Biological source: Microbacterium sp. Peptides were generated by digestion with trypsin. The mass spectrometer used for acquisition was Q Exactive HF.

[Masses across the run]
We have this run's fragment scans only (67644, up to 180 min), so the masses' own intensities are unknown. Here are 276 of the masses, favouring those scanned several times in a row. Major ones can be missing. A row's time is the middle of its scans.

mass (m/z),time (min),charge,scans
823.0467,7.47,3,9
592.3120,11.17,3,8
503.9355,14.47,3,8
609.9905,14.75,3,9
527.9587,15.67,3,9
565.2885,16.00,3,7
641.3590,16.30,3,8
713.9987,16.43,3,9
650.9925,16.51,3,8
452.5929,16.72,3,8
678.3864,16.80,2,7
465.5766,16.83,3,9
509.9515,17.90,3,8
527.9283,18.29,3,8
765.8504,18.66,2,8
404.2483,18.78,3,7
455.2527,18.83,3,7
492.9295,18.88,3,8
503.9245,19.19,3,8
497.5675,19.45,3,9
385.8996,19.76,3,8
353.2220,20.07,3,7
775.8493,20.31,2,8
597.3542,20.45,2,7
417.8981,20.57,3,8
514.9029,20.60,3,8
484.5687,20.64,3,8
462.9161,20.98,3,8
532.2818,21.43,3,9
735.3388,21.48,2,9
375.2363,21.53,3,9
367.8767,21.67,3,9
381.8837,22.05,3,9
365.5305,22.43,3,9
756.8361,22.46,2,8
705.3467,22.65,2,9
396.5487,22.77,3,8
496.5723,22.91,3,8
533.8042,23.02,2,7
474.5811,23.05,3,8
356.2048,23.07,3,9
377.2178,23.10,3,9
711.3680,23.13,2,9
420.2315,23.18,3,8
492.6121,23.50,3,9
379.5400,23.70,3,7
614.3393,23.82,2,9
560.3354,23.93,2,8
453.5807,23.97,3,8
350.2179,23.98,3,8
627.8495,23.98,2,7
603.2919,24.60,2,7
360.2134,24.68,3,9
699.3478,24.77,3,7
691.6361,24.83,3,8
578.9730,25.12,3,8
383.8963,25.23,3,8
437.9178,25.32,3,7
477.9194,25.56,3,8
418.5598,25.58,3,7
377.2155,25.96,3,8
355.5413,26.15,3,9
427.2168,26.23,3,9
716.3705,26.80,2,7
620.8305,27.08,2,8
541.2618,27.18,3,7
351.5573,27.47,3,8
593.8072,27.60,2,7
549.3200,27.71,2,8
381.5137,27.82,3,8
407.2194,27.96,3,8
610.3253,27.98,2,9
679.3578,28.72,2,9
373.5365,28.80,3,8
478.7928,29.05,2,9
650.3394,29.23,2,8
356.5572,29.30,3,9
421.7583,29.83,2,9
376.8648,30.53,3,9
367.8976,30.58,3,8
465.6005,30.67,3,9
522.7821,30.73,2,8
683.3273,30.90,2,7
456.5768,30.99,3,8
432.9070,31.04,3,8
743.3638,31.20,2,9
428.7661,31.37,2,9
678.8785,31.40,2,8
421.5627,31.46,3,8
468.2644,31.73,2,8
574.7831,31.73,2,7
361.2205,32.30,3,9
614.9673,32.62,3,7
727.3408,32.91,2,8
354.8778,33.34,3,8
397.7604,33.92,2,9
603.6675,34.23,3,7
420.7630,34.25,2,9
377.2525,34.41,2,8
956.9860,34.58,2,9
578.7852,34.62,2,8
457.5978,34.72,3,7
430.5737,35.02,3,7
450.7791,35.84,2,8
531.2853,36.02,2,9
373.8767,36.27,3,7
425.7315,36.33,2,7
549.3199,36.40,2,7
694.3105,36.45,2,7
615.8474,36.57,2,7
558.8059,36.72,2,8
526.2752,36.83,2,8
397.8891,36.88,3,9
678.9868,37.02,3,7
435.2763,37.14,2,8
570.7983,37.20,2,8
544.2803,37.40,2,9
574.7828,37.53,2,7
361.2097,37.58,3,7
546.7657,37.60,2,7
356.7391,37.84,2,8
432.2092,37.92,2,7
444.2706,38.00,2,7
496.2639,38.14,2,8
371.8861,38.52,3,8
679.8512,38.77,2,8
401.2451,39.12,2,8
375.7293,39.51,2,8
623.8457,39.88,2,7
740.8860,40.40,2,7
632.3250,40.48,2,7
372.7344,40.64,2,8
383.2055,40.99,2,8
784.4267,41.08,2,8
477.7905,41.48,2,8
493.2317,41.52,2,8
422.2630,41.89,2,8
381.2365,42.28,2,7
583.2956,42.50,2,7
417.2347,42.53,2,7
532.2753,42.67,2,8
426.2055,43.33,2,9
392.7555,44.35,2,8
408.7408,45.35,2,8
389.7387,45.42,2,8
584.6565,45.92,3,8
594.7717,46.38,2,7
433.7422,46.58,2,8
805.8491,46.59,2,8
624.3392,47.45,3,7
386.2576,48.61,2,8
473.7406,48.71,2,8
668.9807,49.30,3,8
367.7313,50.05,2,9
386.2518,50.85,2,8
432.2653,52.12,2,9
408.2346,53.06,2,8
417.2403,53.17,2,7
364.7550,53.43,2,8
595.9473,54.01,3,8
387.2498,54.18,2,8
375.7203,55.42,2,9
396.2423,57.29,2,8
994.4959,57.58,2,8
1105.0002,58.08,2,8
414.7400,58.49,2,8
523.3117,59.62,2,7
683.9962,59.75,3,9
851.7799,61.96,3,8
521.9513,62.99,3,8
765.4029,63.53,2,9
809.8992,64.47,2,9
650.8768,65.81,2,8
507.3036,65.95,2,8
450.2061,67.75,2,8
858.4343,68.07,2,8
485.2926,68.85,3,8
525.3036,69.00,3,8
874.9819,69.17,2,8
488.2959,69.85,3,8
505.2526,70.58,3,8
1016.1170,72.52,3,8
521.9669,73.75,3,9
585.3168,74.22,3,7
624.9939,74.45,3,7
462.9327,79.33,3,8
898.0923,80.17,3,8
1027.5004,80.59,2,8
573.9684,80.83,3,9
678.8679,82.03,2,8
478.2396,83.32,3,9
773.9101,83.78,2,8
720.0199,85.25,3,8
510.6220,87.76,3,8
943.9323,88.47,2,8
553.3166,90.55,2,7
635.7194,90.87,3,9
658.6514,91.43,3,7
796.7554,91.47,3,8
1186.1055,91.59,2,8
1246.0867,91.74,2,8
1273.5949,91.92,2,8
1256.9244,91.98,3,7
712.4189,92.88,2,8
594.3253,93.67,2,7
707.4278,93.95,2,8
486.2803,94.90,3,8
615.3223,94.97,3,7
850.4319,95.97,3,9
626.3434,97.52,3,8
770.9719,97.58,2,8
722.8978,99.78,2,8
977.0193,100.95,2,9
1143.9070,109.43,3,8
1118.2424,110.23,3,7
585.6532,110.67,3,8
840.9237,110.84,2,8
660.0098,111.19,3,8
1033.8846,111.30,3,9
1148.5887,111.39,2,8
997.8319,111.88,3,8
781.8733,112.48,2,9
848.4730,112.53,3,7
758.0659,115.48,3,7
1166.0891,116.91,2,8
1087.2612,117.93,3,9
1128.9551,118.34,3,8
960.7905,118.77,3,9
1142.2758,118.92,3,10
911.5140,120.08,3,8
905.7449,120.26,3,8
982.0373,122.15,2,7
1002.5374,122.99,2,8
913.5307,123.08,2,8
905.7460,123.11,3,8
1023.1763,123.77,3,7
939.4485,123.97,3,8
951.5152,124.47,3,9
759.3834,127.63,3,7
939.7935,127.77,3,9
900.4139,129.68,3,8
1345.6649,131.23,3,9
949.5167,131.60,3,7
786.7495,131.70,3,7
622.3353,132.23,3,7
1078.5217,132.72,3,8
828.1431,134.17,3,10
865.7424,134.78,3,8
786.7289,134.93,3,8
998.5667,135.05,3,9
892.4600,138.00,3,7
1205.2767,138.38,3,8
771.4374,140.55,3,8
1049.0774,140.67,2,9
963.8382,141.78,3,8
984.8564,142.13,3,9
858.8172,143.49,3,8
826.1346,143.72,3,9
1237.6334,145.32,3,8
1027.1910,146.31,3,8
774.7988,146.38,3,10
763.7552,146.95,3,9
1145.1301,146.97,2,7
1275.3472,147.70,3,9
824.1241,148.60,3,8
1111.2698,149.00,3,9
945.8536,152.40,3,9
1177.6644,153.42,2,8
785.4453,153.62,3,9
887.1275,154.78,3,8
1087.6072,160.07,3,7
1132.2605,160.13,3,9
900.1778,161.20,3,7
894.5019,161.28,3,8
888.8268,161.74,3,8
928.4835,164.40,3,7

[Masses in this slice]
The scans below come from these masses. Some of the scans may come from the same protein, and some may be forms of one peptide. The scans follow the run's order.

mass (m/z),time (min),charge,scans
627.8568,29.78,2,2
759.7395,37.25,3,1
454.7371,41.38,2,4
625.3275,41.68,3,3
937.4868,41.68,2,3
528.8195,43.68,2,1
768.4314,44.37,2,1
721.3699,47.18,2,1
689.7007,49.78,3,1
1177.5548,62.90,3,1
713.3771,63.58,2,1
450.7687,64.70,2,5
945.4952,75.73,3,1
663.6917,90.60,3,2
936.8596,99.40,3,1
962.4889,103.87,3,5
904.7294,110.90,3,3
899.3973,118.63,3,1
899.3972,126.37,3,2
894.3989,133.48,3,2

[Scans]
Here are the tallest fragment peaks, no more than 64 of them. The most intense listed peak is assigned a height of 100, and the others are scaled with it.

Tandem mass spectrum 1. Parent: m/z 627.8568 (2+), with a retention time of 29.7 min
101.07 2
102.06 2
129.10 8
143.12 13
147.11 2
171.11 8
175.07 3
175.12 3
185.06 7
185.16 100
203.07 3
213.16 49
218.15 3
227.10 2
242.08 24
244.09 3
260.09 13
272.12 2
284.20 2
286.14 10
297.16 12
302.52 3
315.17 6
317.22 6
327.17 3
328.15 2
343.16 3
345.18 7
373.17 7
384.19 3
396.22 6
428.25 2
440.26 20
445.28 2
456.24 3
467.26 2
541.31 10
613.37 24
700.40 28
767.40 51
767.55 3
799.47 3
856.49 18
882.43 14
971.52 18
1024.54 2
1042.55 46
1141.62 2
Explained peaks:
185.16  a2
213.16  b2
1042.55  y11
700.40  y7
613.37  y6
971.52  y10
856.49  y9
143.12  int(VA-CO)
297.16  int(PAQ)
286.14  int(VAD)
129.10  y1-H2O
171.11  int(VA)
317.22  y3
396.22  int(PAQV)
218.15  y2
343.16  int(VADG)
799.47  y8
456.24  b5
384.19  int(SPAQ)
244.09  int(ADG)
445.28  y4
284.20  b3
1141.62  y12
1024.54  y11-H2O
147.11  y1
272.12  int(DGV)
428.25  y4-NH3
467.26  int(PAQVA)
101.07  immonium Q
Candidate peptides:
1) IVADGVSPAQVAK - 99%

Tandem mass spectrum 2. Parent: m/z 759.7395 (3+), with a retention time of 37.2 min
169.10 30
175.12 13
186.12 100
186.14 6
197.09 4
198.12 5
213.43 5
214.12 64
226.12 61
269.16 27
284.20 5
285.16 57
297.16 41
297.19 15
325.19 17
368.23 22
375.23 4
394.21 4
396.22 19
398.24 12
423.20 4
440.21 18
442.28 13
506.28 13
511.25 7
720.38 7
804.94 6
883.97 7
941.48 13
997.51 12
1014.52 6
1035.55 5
Explained peaks:
226.12  b3
297.16  b4
169.10  b2
269.16  a4
368.23  a5
396.22  b5
440.21  int(PGAVD)
325.19  int(PGAV)
941.48  y18++
175.12  y1
997.51  y9-NH3
883.97  y17++
511.25  b6
804.94  y15++
198.12  a3
375.23  y3
Candidate peptides:
1) APGAVDASPTPVTVPAGREEVTR - 90%

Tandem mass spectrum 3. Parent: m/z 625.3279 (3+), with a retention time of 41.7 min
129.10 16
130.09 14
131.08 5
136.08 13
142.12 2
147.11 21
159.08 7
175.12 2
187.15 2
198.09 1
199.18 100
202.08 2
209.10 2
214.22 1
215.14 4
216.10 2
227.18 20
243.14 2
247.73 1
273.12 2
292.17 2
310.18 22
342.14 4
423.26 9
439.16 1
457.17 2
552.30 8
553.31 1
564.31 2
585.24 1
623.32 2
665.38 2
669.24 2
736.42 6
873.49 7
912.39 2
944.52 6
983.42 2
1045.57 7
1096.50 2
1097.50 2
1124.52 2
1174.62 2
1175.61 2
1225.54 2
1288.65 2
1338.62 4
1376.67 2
Explained peaks:
199.18  a2
310.18  y2
147.11  y1
227.18  b2
129.10  y1-H2O
130.09  y1-NH3
136.08  immonium Y
423.26  y3
552.30  y4
873.49  y7
159.08  int(TG)
1045.57  y9
736.42  y6
944.52  y8
131.08  int(TG-CO)
215.14  int(IT)
202.08  int(SN)
665.38  y5
1175.61  y10 iso1
209.10  int(AH)
1174.62  y10
1288.65  y11
243.14  int(IE)
273.12  int(TGGG)
292.17  y2-H2O
216.10  int(TGG)
187.15  int(IT-CO)
198.09  int(TGG-H2O)
Candidate peptides:
1) IITGGGSNETAHAIELYK - 99%
From: 4-hydroxy-tetrahydrodipicolinate synthase (dapA, A0ACD4B237, Microbacterium maritypicum)

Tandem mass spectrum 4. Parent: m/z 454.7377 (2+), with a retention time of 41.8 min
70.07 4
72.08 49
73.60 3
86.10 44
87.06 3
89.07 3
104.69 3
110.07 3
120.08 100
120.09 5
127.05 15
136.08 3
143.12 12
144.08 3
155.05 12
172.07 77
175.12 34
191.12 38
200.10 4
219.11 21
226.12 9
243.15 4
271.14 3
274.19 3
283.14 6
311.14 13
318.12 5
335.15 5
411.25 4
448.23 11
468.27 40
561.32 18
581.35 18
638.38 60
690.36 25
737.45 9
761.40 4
Explained peaks:
120.08  immonium F
86.10  immonium L/I
191.12  a2
175.12  y1
690.36  y5
219.11  b2
561.32  y4
448.23  y3
318.12  y2-NH3
335.15  y2
761.40  y6
Candidate peptides:
1) FAELIC[Carbamidomethyl]R - 99%

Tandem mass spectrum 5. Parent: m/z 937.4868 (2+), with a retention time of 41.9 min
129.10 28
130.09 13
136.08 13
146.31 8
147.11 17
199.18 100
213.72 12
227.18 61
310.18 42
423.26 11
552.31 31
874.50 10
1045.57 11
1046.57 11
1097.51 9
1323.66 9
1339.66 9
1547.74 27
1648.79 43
Same neutral mass as scan 3, in a different charge state and at about the same time. The peaks in common include that scan's b2, y1, y2, y3, y4 and y9.
Explained peaks:
199.18  a2
227.18  b2
310.18  y2
552.31  y4
129.10  y1-H2O
147.11  y1
136.08  immonium Y
130.09  y1-NH3
423.26  y3
1046.57  y9 iso1
1045.57  y9
Candidate peptides:
1) IITGGGSNETAHAIELYK - 90%
From: 4-hydroxy-tetrahydrodipicolinate synthase (dapA, A0ACD4B237, Microbacterium maritypicum)

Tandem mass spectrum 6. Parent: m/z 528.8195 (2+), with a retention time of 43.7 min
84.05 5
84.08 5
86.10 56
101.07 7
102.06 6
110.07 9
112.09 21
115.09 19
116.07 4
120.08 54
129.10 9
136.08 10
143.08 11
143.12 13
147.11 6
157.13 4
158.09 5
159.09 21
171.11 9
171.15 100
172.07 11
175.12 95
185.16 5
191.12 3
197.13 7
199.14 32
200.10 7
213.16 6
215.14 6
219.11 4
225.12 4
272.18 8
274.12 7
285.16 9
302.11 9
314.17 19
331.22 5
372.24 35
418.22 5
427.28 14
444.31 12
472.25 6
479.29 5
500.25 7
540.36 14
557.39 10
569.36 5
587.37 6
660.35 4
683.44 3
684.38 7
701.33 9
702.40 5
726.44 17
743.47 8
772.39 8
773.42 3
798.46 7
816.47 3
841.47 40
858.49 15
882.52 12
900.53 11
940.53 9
Explained peaks:
171.15  a2
175.12  y1
86.10  immonium L/I
841.47  y6-NH3
372.24  y5++
199.14  b2
159.09  immonium W
112.09  immonium R-NH3
314.17  b3
726.44  y5-NH3
858.49  y6
540.36  y4-NH3
427.28  y3-NH3
444.31  y3
882.52  b7
557.39  y4
302.11  int(DW)
940.53  y7-NH3
743.47  y5
274.12  int(DW-CO)
500.25  b4
472.25  a4
479.29  y7++
569.36  int(WIIR)
331.22  y2
158.09  y1-NH3
Candidate peptides:
1) VVDWIIRR - 99%
From: Phosphoenolpyruvate carboxykinase [GTP] (pckG, A0AAJ5SK89, Microbacterium maritypicum)

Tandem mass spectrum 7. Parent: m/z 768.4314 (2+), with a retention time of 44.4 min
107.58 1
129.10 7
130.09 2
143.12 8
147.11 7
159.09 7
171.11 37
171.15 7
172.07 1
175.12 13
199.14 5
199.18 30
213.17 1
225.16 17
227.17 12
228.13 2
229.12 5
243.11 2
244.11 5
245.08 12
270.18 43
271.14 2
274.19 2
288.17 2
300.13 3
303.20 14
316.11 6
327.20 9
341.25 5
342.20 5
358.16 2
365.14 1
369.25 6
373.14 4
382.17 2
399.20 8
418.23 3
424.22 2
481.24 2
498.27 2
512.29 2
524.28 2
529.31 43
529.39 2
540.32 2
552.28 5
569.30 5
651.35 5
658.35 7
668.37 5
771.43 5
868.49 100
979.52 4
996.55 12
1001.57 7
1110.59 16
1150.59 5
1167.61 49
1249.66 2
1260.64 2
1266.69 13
Explained peaks:
868.49  y8
1167.61  y11
529.31  y5
270.18  b3
171.11  b2
1110.59  y10
1266.69  y12
175.12  y1
996.55  y9
327.20  int(AVVG)
143.12  a2
399.20  int(VGNQ)
658.35  y6
171.15  int(VV-CO)
369.25  b4
651.35  b7-NH3
341.25  a4
668.37  b7
1150.59  y11-NH3
199.14  int(VV)
771.43  y7
979.52  y9-NH3
300.13  int(GNQ)
243.11  int(NQ)
274.19  y2
271.14  int(VGN)
1249.66  y12-NH3
540.32  b6
512.29  y5-NH3
172.07  int(GN)
Candidate peptides:
1) VAVVGNQPLEPSAVR - 99%
Probably co-isolated: LLDEAGWEEGSDGIREKDGVK/3 at m/z 768.38, with y1 147.11, b2 227.17, y3 303.20, b3 342.20, y4 418.23, y9 1001.57

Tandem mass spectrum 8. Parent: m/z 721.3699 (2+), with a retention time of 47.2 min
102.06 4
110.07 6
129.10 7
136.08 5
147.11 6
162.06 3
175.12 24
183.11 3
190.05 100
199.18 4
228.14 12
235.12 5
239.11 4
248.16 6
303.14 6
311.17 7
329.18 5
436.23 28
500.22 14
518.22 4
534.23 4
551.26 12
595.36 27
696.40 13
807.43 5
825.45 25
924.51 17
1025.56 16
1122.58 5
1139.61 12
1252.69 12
Explained peaks:
190.05  b1
595.36  y5
825.45  y7
924.51  y8
1025.56  y9
500.22  b4-H2O
696.40  y6
228.14  int(LN)
1139.61  y10
1252.69  y11
311.17  int(LNT-H2O)
129.10  y1-H2O
248.16  y2
147.11  y1
110.07  immonium H
303.14  b2
329.18  int(LNT)
235.12  int(PH)
1122.58  y10-NH3
807.43  y7-H2O
518.22  b4
102.06  immonium E
162.06  a1
Candidate peptides:
1) [Acetyl]-M[Oxidation]LNTVETPHLTK - 99%

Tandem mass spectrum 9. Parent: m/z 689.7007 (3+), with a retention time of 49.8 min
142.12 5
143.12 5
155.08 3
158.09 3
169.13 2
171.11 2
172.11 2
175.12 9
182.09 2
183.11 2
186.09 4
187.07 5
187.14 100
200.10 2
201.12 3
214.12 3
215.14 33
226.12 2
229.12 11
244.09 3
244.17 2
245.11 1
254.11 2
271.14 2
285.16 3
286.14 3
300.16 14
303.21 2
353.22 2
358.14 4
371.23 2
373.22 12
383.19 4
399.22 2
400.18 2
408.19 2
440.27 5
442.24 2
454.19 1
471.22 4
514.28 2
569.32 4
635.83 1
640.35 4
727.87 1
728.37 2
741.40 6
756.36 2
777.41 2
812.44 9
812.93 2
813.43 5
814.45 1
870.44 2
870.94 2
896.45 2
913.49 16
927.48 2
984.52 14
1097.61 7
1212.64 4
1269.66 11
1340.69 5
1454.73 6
Explained peaks:
187.14  a2
215.14  b2
913.49  y8
300.16  int(IDA)
984.52  y9
1269.66  y12
229.12  int(ID)
175.12  y1
812.44  y7
1097.61  y10
741.40  y6
1454.73  y14
143.12  int(AV-CO)
1340.69  y13
440.27  y3
187.07  int(DA)
358.14  int(NAGD)
569.32  y4
1212.64  y11
640.35  y5
186.09  int(NA)
286.14  int(DAV)
214.12  int(VN)
285.16  int(AVN)
244.09  int(AGD)
158.09  y1-NH3
201.12  int(ID-CO)
400.18  int(DAVN)
399.22  int(IDAV)
303.21  y2
896.45  y8-NH3
870.94  y17++ iso1
728.37  y14++ iso1
171.11  int(AV)
870.44  y17++
812.93  y16++
777.41  y15++
514.28  b5
727.87  y14++
Candidate peptides:
1) TIIDAVNAGDLATATAEHKR - 99%
From: 4-hydroxy-tetrahydrodipicolinate synthase (dapA, A0ACD4B237, Microbacterium maritypicum)

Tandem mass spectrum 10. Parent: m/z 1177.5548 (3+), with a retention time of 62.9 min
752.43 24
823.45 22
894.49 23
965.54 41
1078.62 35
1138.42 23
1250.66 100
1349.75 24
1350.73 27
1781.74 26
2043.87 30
Explained peaks:
1250.66  y13
965.54  y10
1078.62  y11
1349.75  y14
894.49  y9
1138.42  b10
823.45  y8
Candidate peptides:
1) INGDDYDTEDGTNVRDYVHVGDIAAAHVAAAQR isolated at M+2 - 50%
2) IN[Deamidated]GDDYDTEDGTNVRDYVHVGDIAAAHVAAAQR isolated at M+1 - 10%
The 1 Da shift has two readings: isotope or deamidation.

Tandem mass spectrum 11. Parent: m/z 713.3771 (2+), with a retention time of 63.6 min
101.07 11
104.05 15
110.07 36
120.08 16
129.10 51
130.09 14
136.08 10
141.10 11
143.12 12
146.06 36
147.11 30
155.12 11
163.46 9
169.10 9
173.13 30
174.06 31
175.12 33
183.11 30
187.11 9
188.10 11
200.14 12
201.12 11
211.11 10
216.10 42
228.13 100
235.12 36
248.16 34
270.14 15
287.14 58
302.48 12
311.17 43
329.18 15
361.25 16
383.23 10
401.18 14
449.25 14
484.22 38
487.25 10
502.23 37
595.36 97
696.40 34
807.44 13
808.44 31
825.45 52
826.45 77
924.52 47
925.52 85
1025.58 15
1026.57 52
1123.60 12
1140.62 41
Compared with scan 8, this peptide measures about 15.99 Da lighter. Shared peaks include scan 8's y1, y2, y5, y6, y7, y8 and y9. Moved by the same mass: that scan's b4 to 502.23.
Explained peaks:
228.13  int(LN)
595.36  y5
287.14  b2
825.45  y7
129.10  y1-H2O
924.52  y8
311.17  int(LNT-H2O)
216.10  int(NT)
484.22  b4-H2O
502.23  b4
110.07  immonium H
146.06  a1
235.12  int(PH)
696.40  y6
248.16  y2
174.06  b1
183.11  int(TV-H2O)
173.13  int(TV-CO)
147.11  y1
361.25  y3
104.05  immonium M
329.18  int(LNT)
1025.58  y9
449.25  int(TPHL)
130.09  y1-NH3
401.18  b3
807.44  y7-H2O
200.14  int(LN-CO)
188.10  int(NT-CO)
201.12  int(TV)
Candidate peptides:
1) [Acetyl]-MLNTVETPHLTK - 99%

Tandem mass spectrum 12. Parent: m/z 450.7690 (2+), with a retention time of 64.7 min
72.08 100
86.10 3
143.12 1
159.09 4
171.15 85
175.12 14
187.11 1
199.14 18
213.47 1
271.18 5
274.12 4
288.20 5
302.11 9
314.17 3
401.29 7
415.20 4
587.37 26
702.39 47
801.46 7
Compared with scan 6, this peptide measures about 156.10 Da lighter. Recurring here: scan 6's b2, b3 and y1. Moved by the same mass: that scan's y3 to 288.20 (y2 here), y4 to 401.29 (y3 here), y5 to 587.37 (y4 here), y6 to 702.39 (y5 here).
Explained peaks:
72.08  immonium V
171.15  a2
702.39  y5
587.37  y4
199.14  b2
175.12  y1
302.11  int(DW)
801.46  y6
401.29  y3
288.20  y2
271.18  y2-NH3
159.09  immonium W
274.12  int(DW-CO)
415.20  int(DWI)
314.17  b3
86.10  immonium L/I
Candidate peptides:
1) VVDWIIR - 99%
From: Phosphoenolpyruvate carboxykinase [GTP] (pckG, A0AAJ5SK89, Microbacterium maritypicum)

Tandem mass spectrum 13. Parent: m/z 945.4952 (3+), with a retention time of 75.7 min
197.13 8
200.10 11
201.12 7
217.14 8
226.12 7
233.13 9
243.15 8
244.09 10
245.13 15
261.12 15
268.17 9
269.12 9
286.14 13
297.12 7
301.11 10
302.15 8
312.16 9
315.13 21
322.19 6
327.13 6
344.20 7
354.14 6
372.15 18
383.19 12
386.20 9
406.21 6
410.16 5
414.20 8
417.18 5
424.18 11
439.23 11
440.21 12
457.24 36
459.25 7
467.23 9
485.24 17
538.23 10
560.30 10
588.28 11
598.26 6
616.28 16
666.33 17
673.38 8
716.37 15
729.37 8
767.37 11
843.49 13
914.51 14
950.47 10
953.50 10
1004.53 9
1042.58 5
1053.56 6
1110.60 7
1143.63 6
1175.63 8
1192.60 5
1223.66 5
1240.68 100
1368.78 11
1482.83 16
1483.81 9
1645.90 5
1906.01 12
Explained peaks:
1240.68  y11
457.24  a6
315.13  b4
372.15  b5
666.33  int(PYYNK)
485.24  b6
1482.83  y13
616.28  b7
245.13  int(IM)
261.12  int(PY)
914.51  y8
286.14  int(DGI)
843.49  y7
1906.01  y16
1368.78  y12
424.18  int(PYY)
200.10  b3
588.28  a7
953.50  y16++
244.09  int(GAD)
560.30  y4
301.11  int(GADG)
538.23  int(PYYN)
233.13  int(PY-CO)
467.23  b6-H2O
302.15  int(GIM)
243.15  int(NK)
729.37  b8
217.14  int(IM-CO)
673.38  y5
1175.63  y20++
297.12  b4-H2O
344.20  int(MIV)
201.12  int(VT)
459.25  y3
354.14  b5-H2O
598.26  b7-H2O
322.19  y2
1143.63  y10
1053.56  y18++
406.21  int(YNK)
1223.66  y11-NH3
417.18  int(DGIM)
1645.90  y14
1042.58  y9
Candidate peptides:
1) AGADGIMIVTPYYNKPTQAGILTHFR - 99%
From: 4-hydroxy-tetrahydrodipicolinate synthase (dapA, A0ACD4B237, Microbacterium maritypicum)

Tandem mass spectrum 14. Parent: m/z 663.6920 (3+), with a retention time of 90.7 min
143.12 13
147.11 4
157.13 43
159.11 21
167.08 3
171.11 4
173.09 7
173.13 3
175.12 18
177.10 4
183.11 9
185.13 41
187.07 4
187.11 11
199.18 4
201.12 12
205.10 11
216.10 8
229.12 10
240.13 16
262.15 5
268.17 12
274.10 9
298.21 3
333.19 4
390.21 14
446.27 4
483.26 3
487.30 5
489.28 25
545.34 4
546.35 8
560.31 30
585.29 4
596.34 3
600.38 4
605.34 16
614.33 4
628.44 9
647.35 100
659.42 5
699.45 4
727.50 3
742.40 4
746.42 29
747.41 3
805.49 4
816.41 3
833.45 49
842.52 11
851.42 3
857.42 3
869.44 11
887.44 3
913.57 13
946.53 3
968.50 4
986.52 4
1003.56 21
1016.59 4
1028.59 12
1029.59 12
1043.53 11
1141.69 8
Explained peaks:
647.35  y6
833.45  y8
560.31  y5
746.42  y7
489.28  y4
159.11  int(SV-CO)
1003.56  y10
175.12  y1
390.21  y3
143.12  int(AV-CO)
268.17  b3-H2O
201.12  int(LS)
869.44  b9-H2O
187.11  int(SV)
1043.53  b11
274.10  int(SDA)
183.11  int(LS-H2O)
216.10  int(SQ)
173.09  b2
262.15  y2
968.50  b10-H2O
171.11  int(AV)
986.52  b10
187.07  int(DA)
816.41  b8
483.26  b5-H2O
946.53  y9
173.13  int(LS-CO)
887.44  b9
596.34  b6-H2O
Candidate peptides:
1) ATLSQLSDAVGLSVSAVQSR - 99%
From: Lrp/AsnC family transcriptional regulator (NMQ05_14955, A0ACD4B4T7, Microbacterium maritypicum)

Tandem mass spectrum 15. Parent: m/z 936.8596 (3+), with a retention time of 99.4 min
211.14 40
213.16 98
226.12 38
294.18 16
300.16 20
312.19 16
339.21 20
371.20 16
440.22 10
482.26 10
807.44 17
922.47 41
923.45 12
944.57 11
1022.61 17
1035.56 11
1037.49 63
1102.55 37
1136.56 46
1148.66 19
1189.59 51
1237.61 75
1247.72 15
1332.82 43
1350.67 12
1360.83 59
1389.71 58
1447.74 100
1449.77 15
Explained peaks: no ion series assigned
Candidate peptides: no reliable match
Part of the spectrum fits: VIFGPAARPLPQLPITVDDEGYLVAR/3 at m/z 936.52, with b2 213.16, y7 807.44, y8 922.47, b10 1022.61, y9 1037.49, y10 1136.56, y11 1237.61, b12 1247.72, y13 1447.74

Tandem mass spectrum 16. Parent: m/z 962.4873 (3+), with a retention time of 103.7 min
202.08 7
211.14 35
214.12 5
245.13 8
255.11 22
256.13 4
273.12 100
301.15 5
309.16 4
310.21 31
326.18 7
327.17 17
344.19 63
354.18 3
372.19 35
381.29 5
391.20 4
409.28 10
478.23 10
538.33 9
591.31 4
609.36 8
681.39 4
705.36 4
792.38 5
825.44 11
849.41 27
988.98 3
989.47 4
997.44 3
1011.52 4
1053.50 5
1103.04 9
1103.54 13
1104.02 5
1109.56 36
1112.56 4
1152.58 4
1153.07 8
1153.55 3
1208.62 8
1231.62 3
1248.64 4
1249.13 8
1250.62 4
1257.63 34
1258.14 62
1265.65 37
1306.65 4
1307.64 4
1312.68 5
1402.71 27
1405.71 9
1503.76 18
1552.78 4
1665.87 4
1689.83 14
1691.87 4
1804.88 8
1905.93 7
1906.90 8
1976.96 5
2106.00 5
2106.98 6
Explained peaks:
273.12  b3
344.19  a4
1258.14  y23++ iso1
1265.65  y12
1109.56  y10
372.19  b4
211.14  int(PL)
1257.63  y23++
310.21  int(VPL)
1402.71  y13
849.41  y8
255.11  b3-H2O
1503.76  y14
1689.83  y15
1103.54  y20++ iso1
409.28  int(VPLV)
478.23  y4
538.33  int(PLVVE)
1103.04  y20++
1249.13  y23-NH3++
1804.88  y16
609.36  int(PLVVEA)
1208.62  y11
245.13  a3
1905.93  y17
202.08  int(SN)
214.12  int(NV)
1976.96  y18
792.38  y7
301.15  int(SNV)
2106.00  y19
1053.50  y19++
391.20  y3
1152.58  y21++
705.36  y6
681.39  b7
1248.64  y12-NH3
591.31  y5
988.98  y18++
354.18  b4-H2O
Candidate peptides:
1) ASNVPLVVEATDWTHGVFLGSNISSER - 99%
From: Phosphoenolpyruvate carboxykinase [GTP] (pckG, A0AAJ5SK89, Microbacterium maritypicum)

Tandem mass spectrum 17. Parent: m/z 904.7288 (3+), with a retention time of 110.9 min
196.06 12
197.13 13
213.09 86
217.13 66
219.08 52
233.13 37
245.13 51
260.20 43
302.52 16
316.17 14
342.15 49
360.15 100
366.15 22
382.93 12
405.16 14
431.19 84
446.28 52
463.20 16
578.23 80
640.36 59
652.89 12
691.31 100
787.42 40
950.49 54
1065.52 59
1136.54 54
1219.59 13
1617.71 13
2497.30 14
Explained peaks:
360.15  b3
691.31  b6
213.09  b2
431.19  b4
578.23  b5
217.13  int(PF-CO)
1065.52  y8
640.36  y5
950.49  y7
1136.54  y9
219.08  int(AM[Oxidation])
446.28  y3
245.13  int(PF)
342.15  b3-H2O
260.20  y2
787.42  y6
366.15  int(FAM[Oxidation])
463.20  int(PFAM[Oxidation])
316.17  int(PFA)
1617.71  y13
1219.59  y10-CH4SO
Candidate peptides:
1) DPFAM[Oxidation]LPFC[Carbamidomethyl]GYNM[Oxidation]ADYFGHWLK - 99%
From: Phosphoenolpyruvate carboxykinase [GTP] (pckG, A0AAJ5SK89, Microbacterium maritypicum)

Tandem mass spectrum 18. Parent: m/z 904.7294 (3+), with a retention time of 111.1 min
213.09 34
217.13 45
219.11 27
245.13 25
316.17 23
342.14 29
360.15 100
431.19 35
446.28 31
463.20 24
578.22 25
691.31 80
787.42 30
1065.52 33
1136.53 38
The same precursor as scan 17 and at about the same time. Shared peaks include scan 17's b3, b4, b5, b6, y3, y6, y8 and y9.
Explained peaks:
360.15  b3
691.31  b6
217.13  int(PF-CO)
1136.53  y9
431.19  b4
213.09  b2
1065.52  y8
446.28  y3
787.42  y6
342.14  b3-H2O
219.11  int(FA)
578.22  b5
245.13  int(PF)
463.20  int(PFAM[Oxidation])
316.17  int(PFA)
Candidate peptides:
1) DPFAM[Oxidation]LPFC[Carbamidomethyl]GYNM[Oxidation]ADYFGHWLK - 90%
From: Phosphoenolpyruvate carboxykinase [GTP] (pckG, A0AAJ5SK89, Microbacterium maritypicum)

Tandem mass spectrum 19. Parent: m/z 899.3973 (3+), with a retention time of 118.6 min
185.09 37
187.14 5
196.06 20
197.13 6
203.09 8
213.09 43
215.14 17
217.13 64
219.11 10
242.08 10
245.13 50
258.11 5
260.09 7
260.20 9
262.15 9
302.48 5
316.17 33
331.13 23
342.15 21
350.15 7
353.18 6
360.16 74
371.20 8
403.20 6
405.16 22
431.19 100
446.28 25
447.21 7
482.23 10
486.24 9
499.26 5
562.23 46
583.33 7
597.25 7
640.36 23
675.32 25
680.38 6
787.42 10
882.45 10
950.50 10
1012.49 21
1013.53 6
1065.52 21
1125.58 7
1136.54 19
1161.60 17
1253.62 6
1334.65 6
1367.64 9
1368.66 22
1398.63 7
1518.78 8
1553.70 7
Relative to scan 17, the neutral mass is about 15.99 Da lighter. Recurring here: scan 17's b4, y2, y3, y5, y6, y7, y8 and y9. Shifted by that mass: that scan's b5 to 562.23, b6 to 675.32.
Explained peaks:
431.19  b4
360.16  b3
217.13  int(PF-CO)
245.13  int(PF)
562.23  b5
213.09  b2
185.09  a2
316.17  int(PFA)
446.28  y3
675.32  b6
640.36  y5
405.16  int(PFC[Carbamidomethyl])
1065.52  y8
342.15  b3-H2O
1136.54  y9
219.11  int(FA)
950.50  y7
787.42  y6
260.20  y2
203.09  int(AM)
350.15  int(FAM)
583.33  y4
403.20  a4
Candidate peptides:
1) DPFAMLPFC[Carbamidomethyl]GYNM[Oxidation]ADYFGHWLK - 99%
From: Phosphoenolpyruvate carboxykinase [GTP] (pckG, A0AAJ5SK89, Microbacterium maritypicum)
Probably co-isolated: DSGAVDQLEAMITGYAR/2 at m/z 898.93, with b3 260.09, b4 331.13, y6 680.38, y8 882.45

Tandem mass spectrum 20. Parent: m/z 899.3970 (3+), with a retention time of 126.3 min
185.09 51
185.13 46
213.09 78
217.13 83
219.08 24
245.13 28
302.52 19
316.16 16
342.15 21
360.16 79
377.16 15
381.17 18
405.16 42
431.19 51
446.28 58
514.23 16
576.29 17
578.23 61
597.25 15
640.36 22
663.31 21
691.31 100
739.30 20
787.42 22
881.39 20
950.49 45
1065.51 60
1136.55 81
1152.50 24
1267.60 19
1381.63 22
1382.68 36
The same precursor as scan 19, but 8 min later. A modification may sit on another residue here, which would move the fragments between the two sites. Recurring here: scan 19's b3, b4, y3, y5, y6, y7, y8 and y9.
Explained peaks:
691.31  b6
217.13  int(PF-CO)
1136.55  y9
360.16  b3
213.09  b2
578.23  b5
1065.51  y8
446.28  y3
185.09  a2
431.19  b4
950.49  y7
245.13  int(PF)
1152.50  b10
219.08  int(AM[Oxidation])
640.36  y5
1381.63  y11
787.42  y6
342.15  b3-H2O
663.31  a6
1267.60  y10
381.17  int(GHW)
576.29  int(PFAM[Oxidation]L)
514.23  b5-CH4SO
316.16  int(PFA)
Candidate peptides:
1) DPFAM[Oxidation]LPFC[Carbamidomethyl]GYNMADYFGHWLK - 99%
From: Phosphoenolpyruvate carboxykinase [GTP] (pckG, A0AAJ5SK89, Microbacterium maritypicum)

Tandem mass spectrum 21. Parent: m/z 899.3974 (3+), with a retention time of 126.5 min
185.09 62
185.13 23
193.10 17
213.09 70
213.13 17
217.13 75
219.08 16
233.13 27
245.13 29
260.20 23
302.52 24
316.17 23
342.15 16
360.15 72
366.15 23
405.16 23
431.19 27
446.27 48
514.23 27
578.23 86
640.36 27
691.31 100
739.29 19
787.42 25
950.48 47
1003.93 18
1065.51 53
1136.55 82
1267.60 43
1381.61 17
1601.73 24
The same precursor as scan 19, but 8 min later. A modification may sit on another residue here, which would move the fragments between the two sites. The peaks in common include scan 19's b4, y2, y3, y5, y6, y7, y8 and y9.
Explained peaks:
691.31  b6
578.23  b5
1136.55  y9
217.13  int(PF-CO)
360.15  b3
213.09  b2
185.09  a2
1065.51  y8
446.27  y3
950.48  y7
1267.60  y10
245.13  int(PF)
431.19  b4
640.36  y5
514.23  b5-CH4SO
787.42  y6
1601.73  y13
405.16  int(PFC[Carbamidomethyl])
260.20  y2
366.15  int(FAM[Oxidation])
316.17  int(PFA)
739.29  int(PFC[Carbamidomethyl]GYN)
342.15  b3-H2O
219.08  int(AM[Oxidation])
Candidate peptides:
1) DPFAM[Oxidation]LPFC[Carbamidomethyl]GYNMADYFGHWLK - 99%
From: Phosphoenolpyruvate carboxykinase [GTP] (pckG, A0AAJ5SK89, Microbacterium maritypicum)

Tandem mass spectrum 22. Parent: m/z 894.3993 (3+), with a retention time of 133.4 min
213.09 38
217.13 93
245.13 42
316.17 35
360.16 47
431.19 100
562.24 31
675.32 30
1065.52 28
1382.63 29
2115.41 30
Explained peaks:
431.19  b4
217.13  int(PF-CO)
360.16  b3
245.13  int(PF)
213.09  b2
316.17  int(PFA)
562.24  b5
675.32  b6
1065.52  y8
Candidate peptides:
1) DPFAMLPFC[Carbamidomethyl]GYNMADYFGHWLK isolated at M+1 - 50%
2) DPFAMLPFC[Carbamidomethyl]GYN[Deamidated]MADYFGHWLK - 40%
The 1 Da shift has two readings: isotope or deamidation.
From: Phosphoenolpyruvate carboxykinase [GTP] (pckG, A0AAJ5SK89, Microbacterium maritypicum)

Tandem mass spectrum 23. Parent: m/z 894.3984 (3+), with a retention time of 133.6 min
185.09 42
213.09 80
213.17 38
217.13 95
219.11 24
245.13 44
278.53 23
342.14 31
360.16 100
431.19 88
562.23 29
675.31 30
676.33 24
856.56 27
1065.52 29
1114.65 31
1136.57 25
Explained peaks:
360.16  b3
217.13  int(PF-CO)
431.19  b4
213.09  b2
245.13  int(PF)
185.09  a2
342.14  b3-H2O
675.31  b6
1065.52  y8
562.23  b5
219.11  int(FA)
Candidate peptides:
1) DPFAMLPFC[Carbamidomethyl]GYNMADYFGHWLK isolated at M+1 - 75%
2) DPFAMLPFC[Carbamidomethyl]GYN[Deamidated]MADYFGHWLK - 15%
The 1 Da shift has two readings: isotope or deamidation.
From: Phosphoenolpyruvate carboxykinase [GTP] (pckG, A0AAJ5SK89, Microbacterium maritypicum)

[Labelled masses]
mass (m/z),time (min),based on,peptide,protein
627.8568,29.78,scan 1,IVADGVSPAQVAK,-
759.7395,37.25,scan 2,APGAVDASPTPVTVPAGREEVTR,-
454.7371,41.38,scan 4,FAELIC[Carbamidomethyl]R,-
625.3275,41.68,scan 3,IITGGGSNETAHAIELYK,dapA
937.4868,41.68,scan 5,IITGGGSNETAHAIELYK,dapA
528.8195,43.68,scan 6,VVDWIIRR,pckG
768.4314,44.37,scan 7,VAVVGNQPLEPSAVR,-
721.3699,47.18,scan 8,[Acetyl]-M[Oxidation]LNTVETPHLTK,-
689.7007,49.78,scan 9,TIIDAVNAGDLATATAEHKR,dapA
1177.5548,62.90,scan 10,INGDDYDTEDGTNVRDYVHVGDIAAAHVAAAQR isolated at M+2 (only a guess),-
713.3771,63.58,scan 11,[Acetyl]-MLNTVETPHLTK,-
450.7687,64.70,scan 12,VVDWIIR,pckG
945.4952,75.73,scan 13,AGADGIMIVTPYYNKPTQAGILTHFR,dapA
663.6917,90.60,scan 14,ATLSQLSDAVGLSVSAVQSR,Lrp/AsnC family transcriptional regulator (A0ACD4B4T7)
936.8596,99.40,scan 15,unknown,-
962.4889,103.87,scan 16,ASNVPLVVEATDWTHGVFLGSNISSER,pckG
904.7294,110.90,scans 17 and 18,DPFAM[Oxidation]LPFC[Carbamidomethyl]GYNM[Oxidation]ADYFGHWLK,pckG
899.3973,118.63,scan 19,DPFAMLPFC[Carbamidomethyl]GYNM[Oxidation]ADYFGHWLK,pckG
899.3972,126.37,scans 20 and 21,DPFAM[Oxidation]LPFC[Carbamidomethyl]GYNMADYFGHWLK,pckG
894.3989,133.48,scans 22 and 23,DPFAMLPFC[Carbamidomethyl]GYNMADYFGHWLK isolated at M+1 (uncertain),pckG

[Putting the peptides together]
- Scans 3, 5, 9 and 13: 3 peptides of 4-hydroxy-tetrahydrodipicolinate synthase (dapA, A0ACD4B237, Microbacterium maritypicum). These scans cover residues 79-96, 101-126 and 220-239 of its 325 residues.
- Scans 6, 12, 16, 17, 18, 19, 20, 21, 22 and 23: 4 peptides of Phosphoenolpyruvate carboxykinase [GTP] (pckG, A0AAJ5SK89, Microbacterium maritypicum). These scans cover residues 434-460, 474-495 and 533-540 of its 620 residues.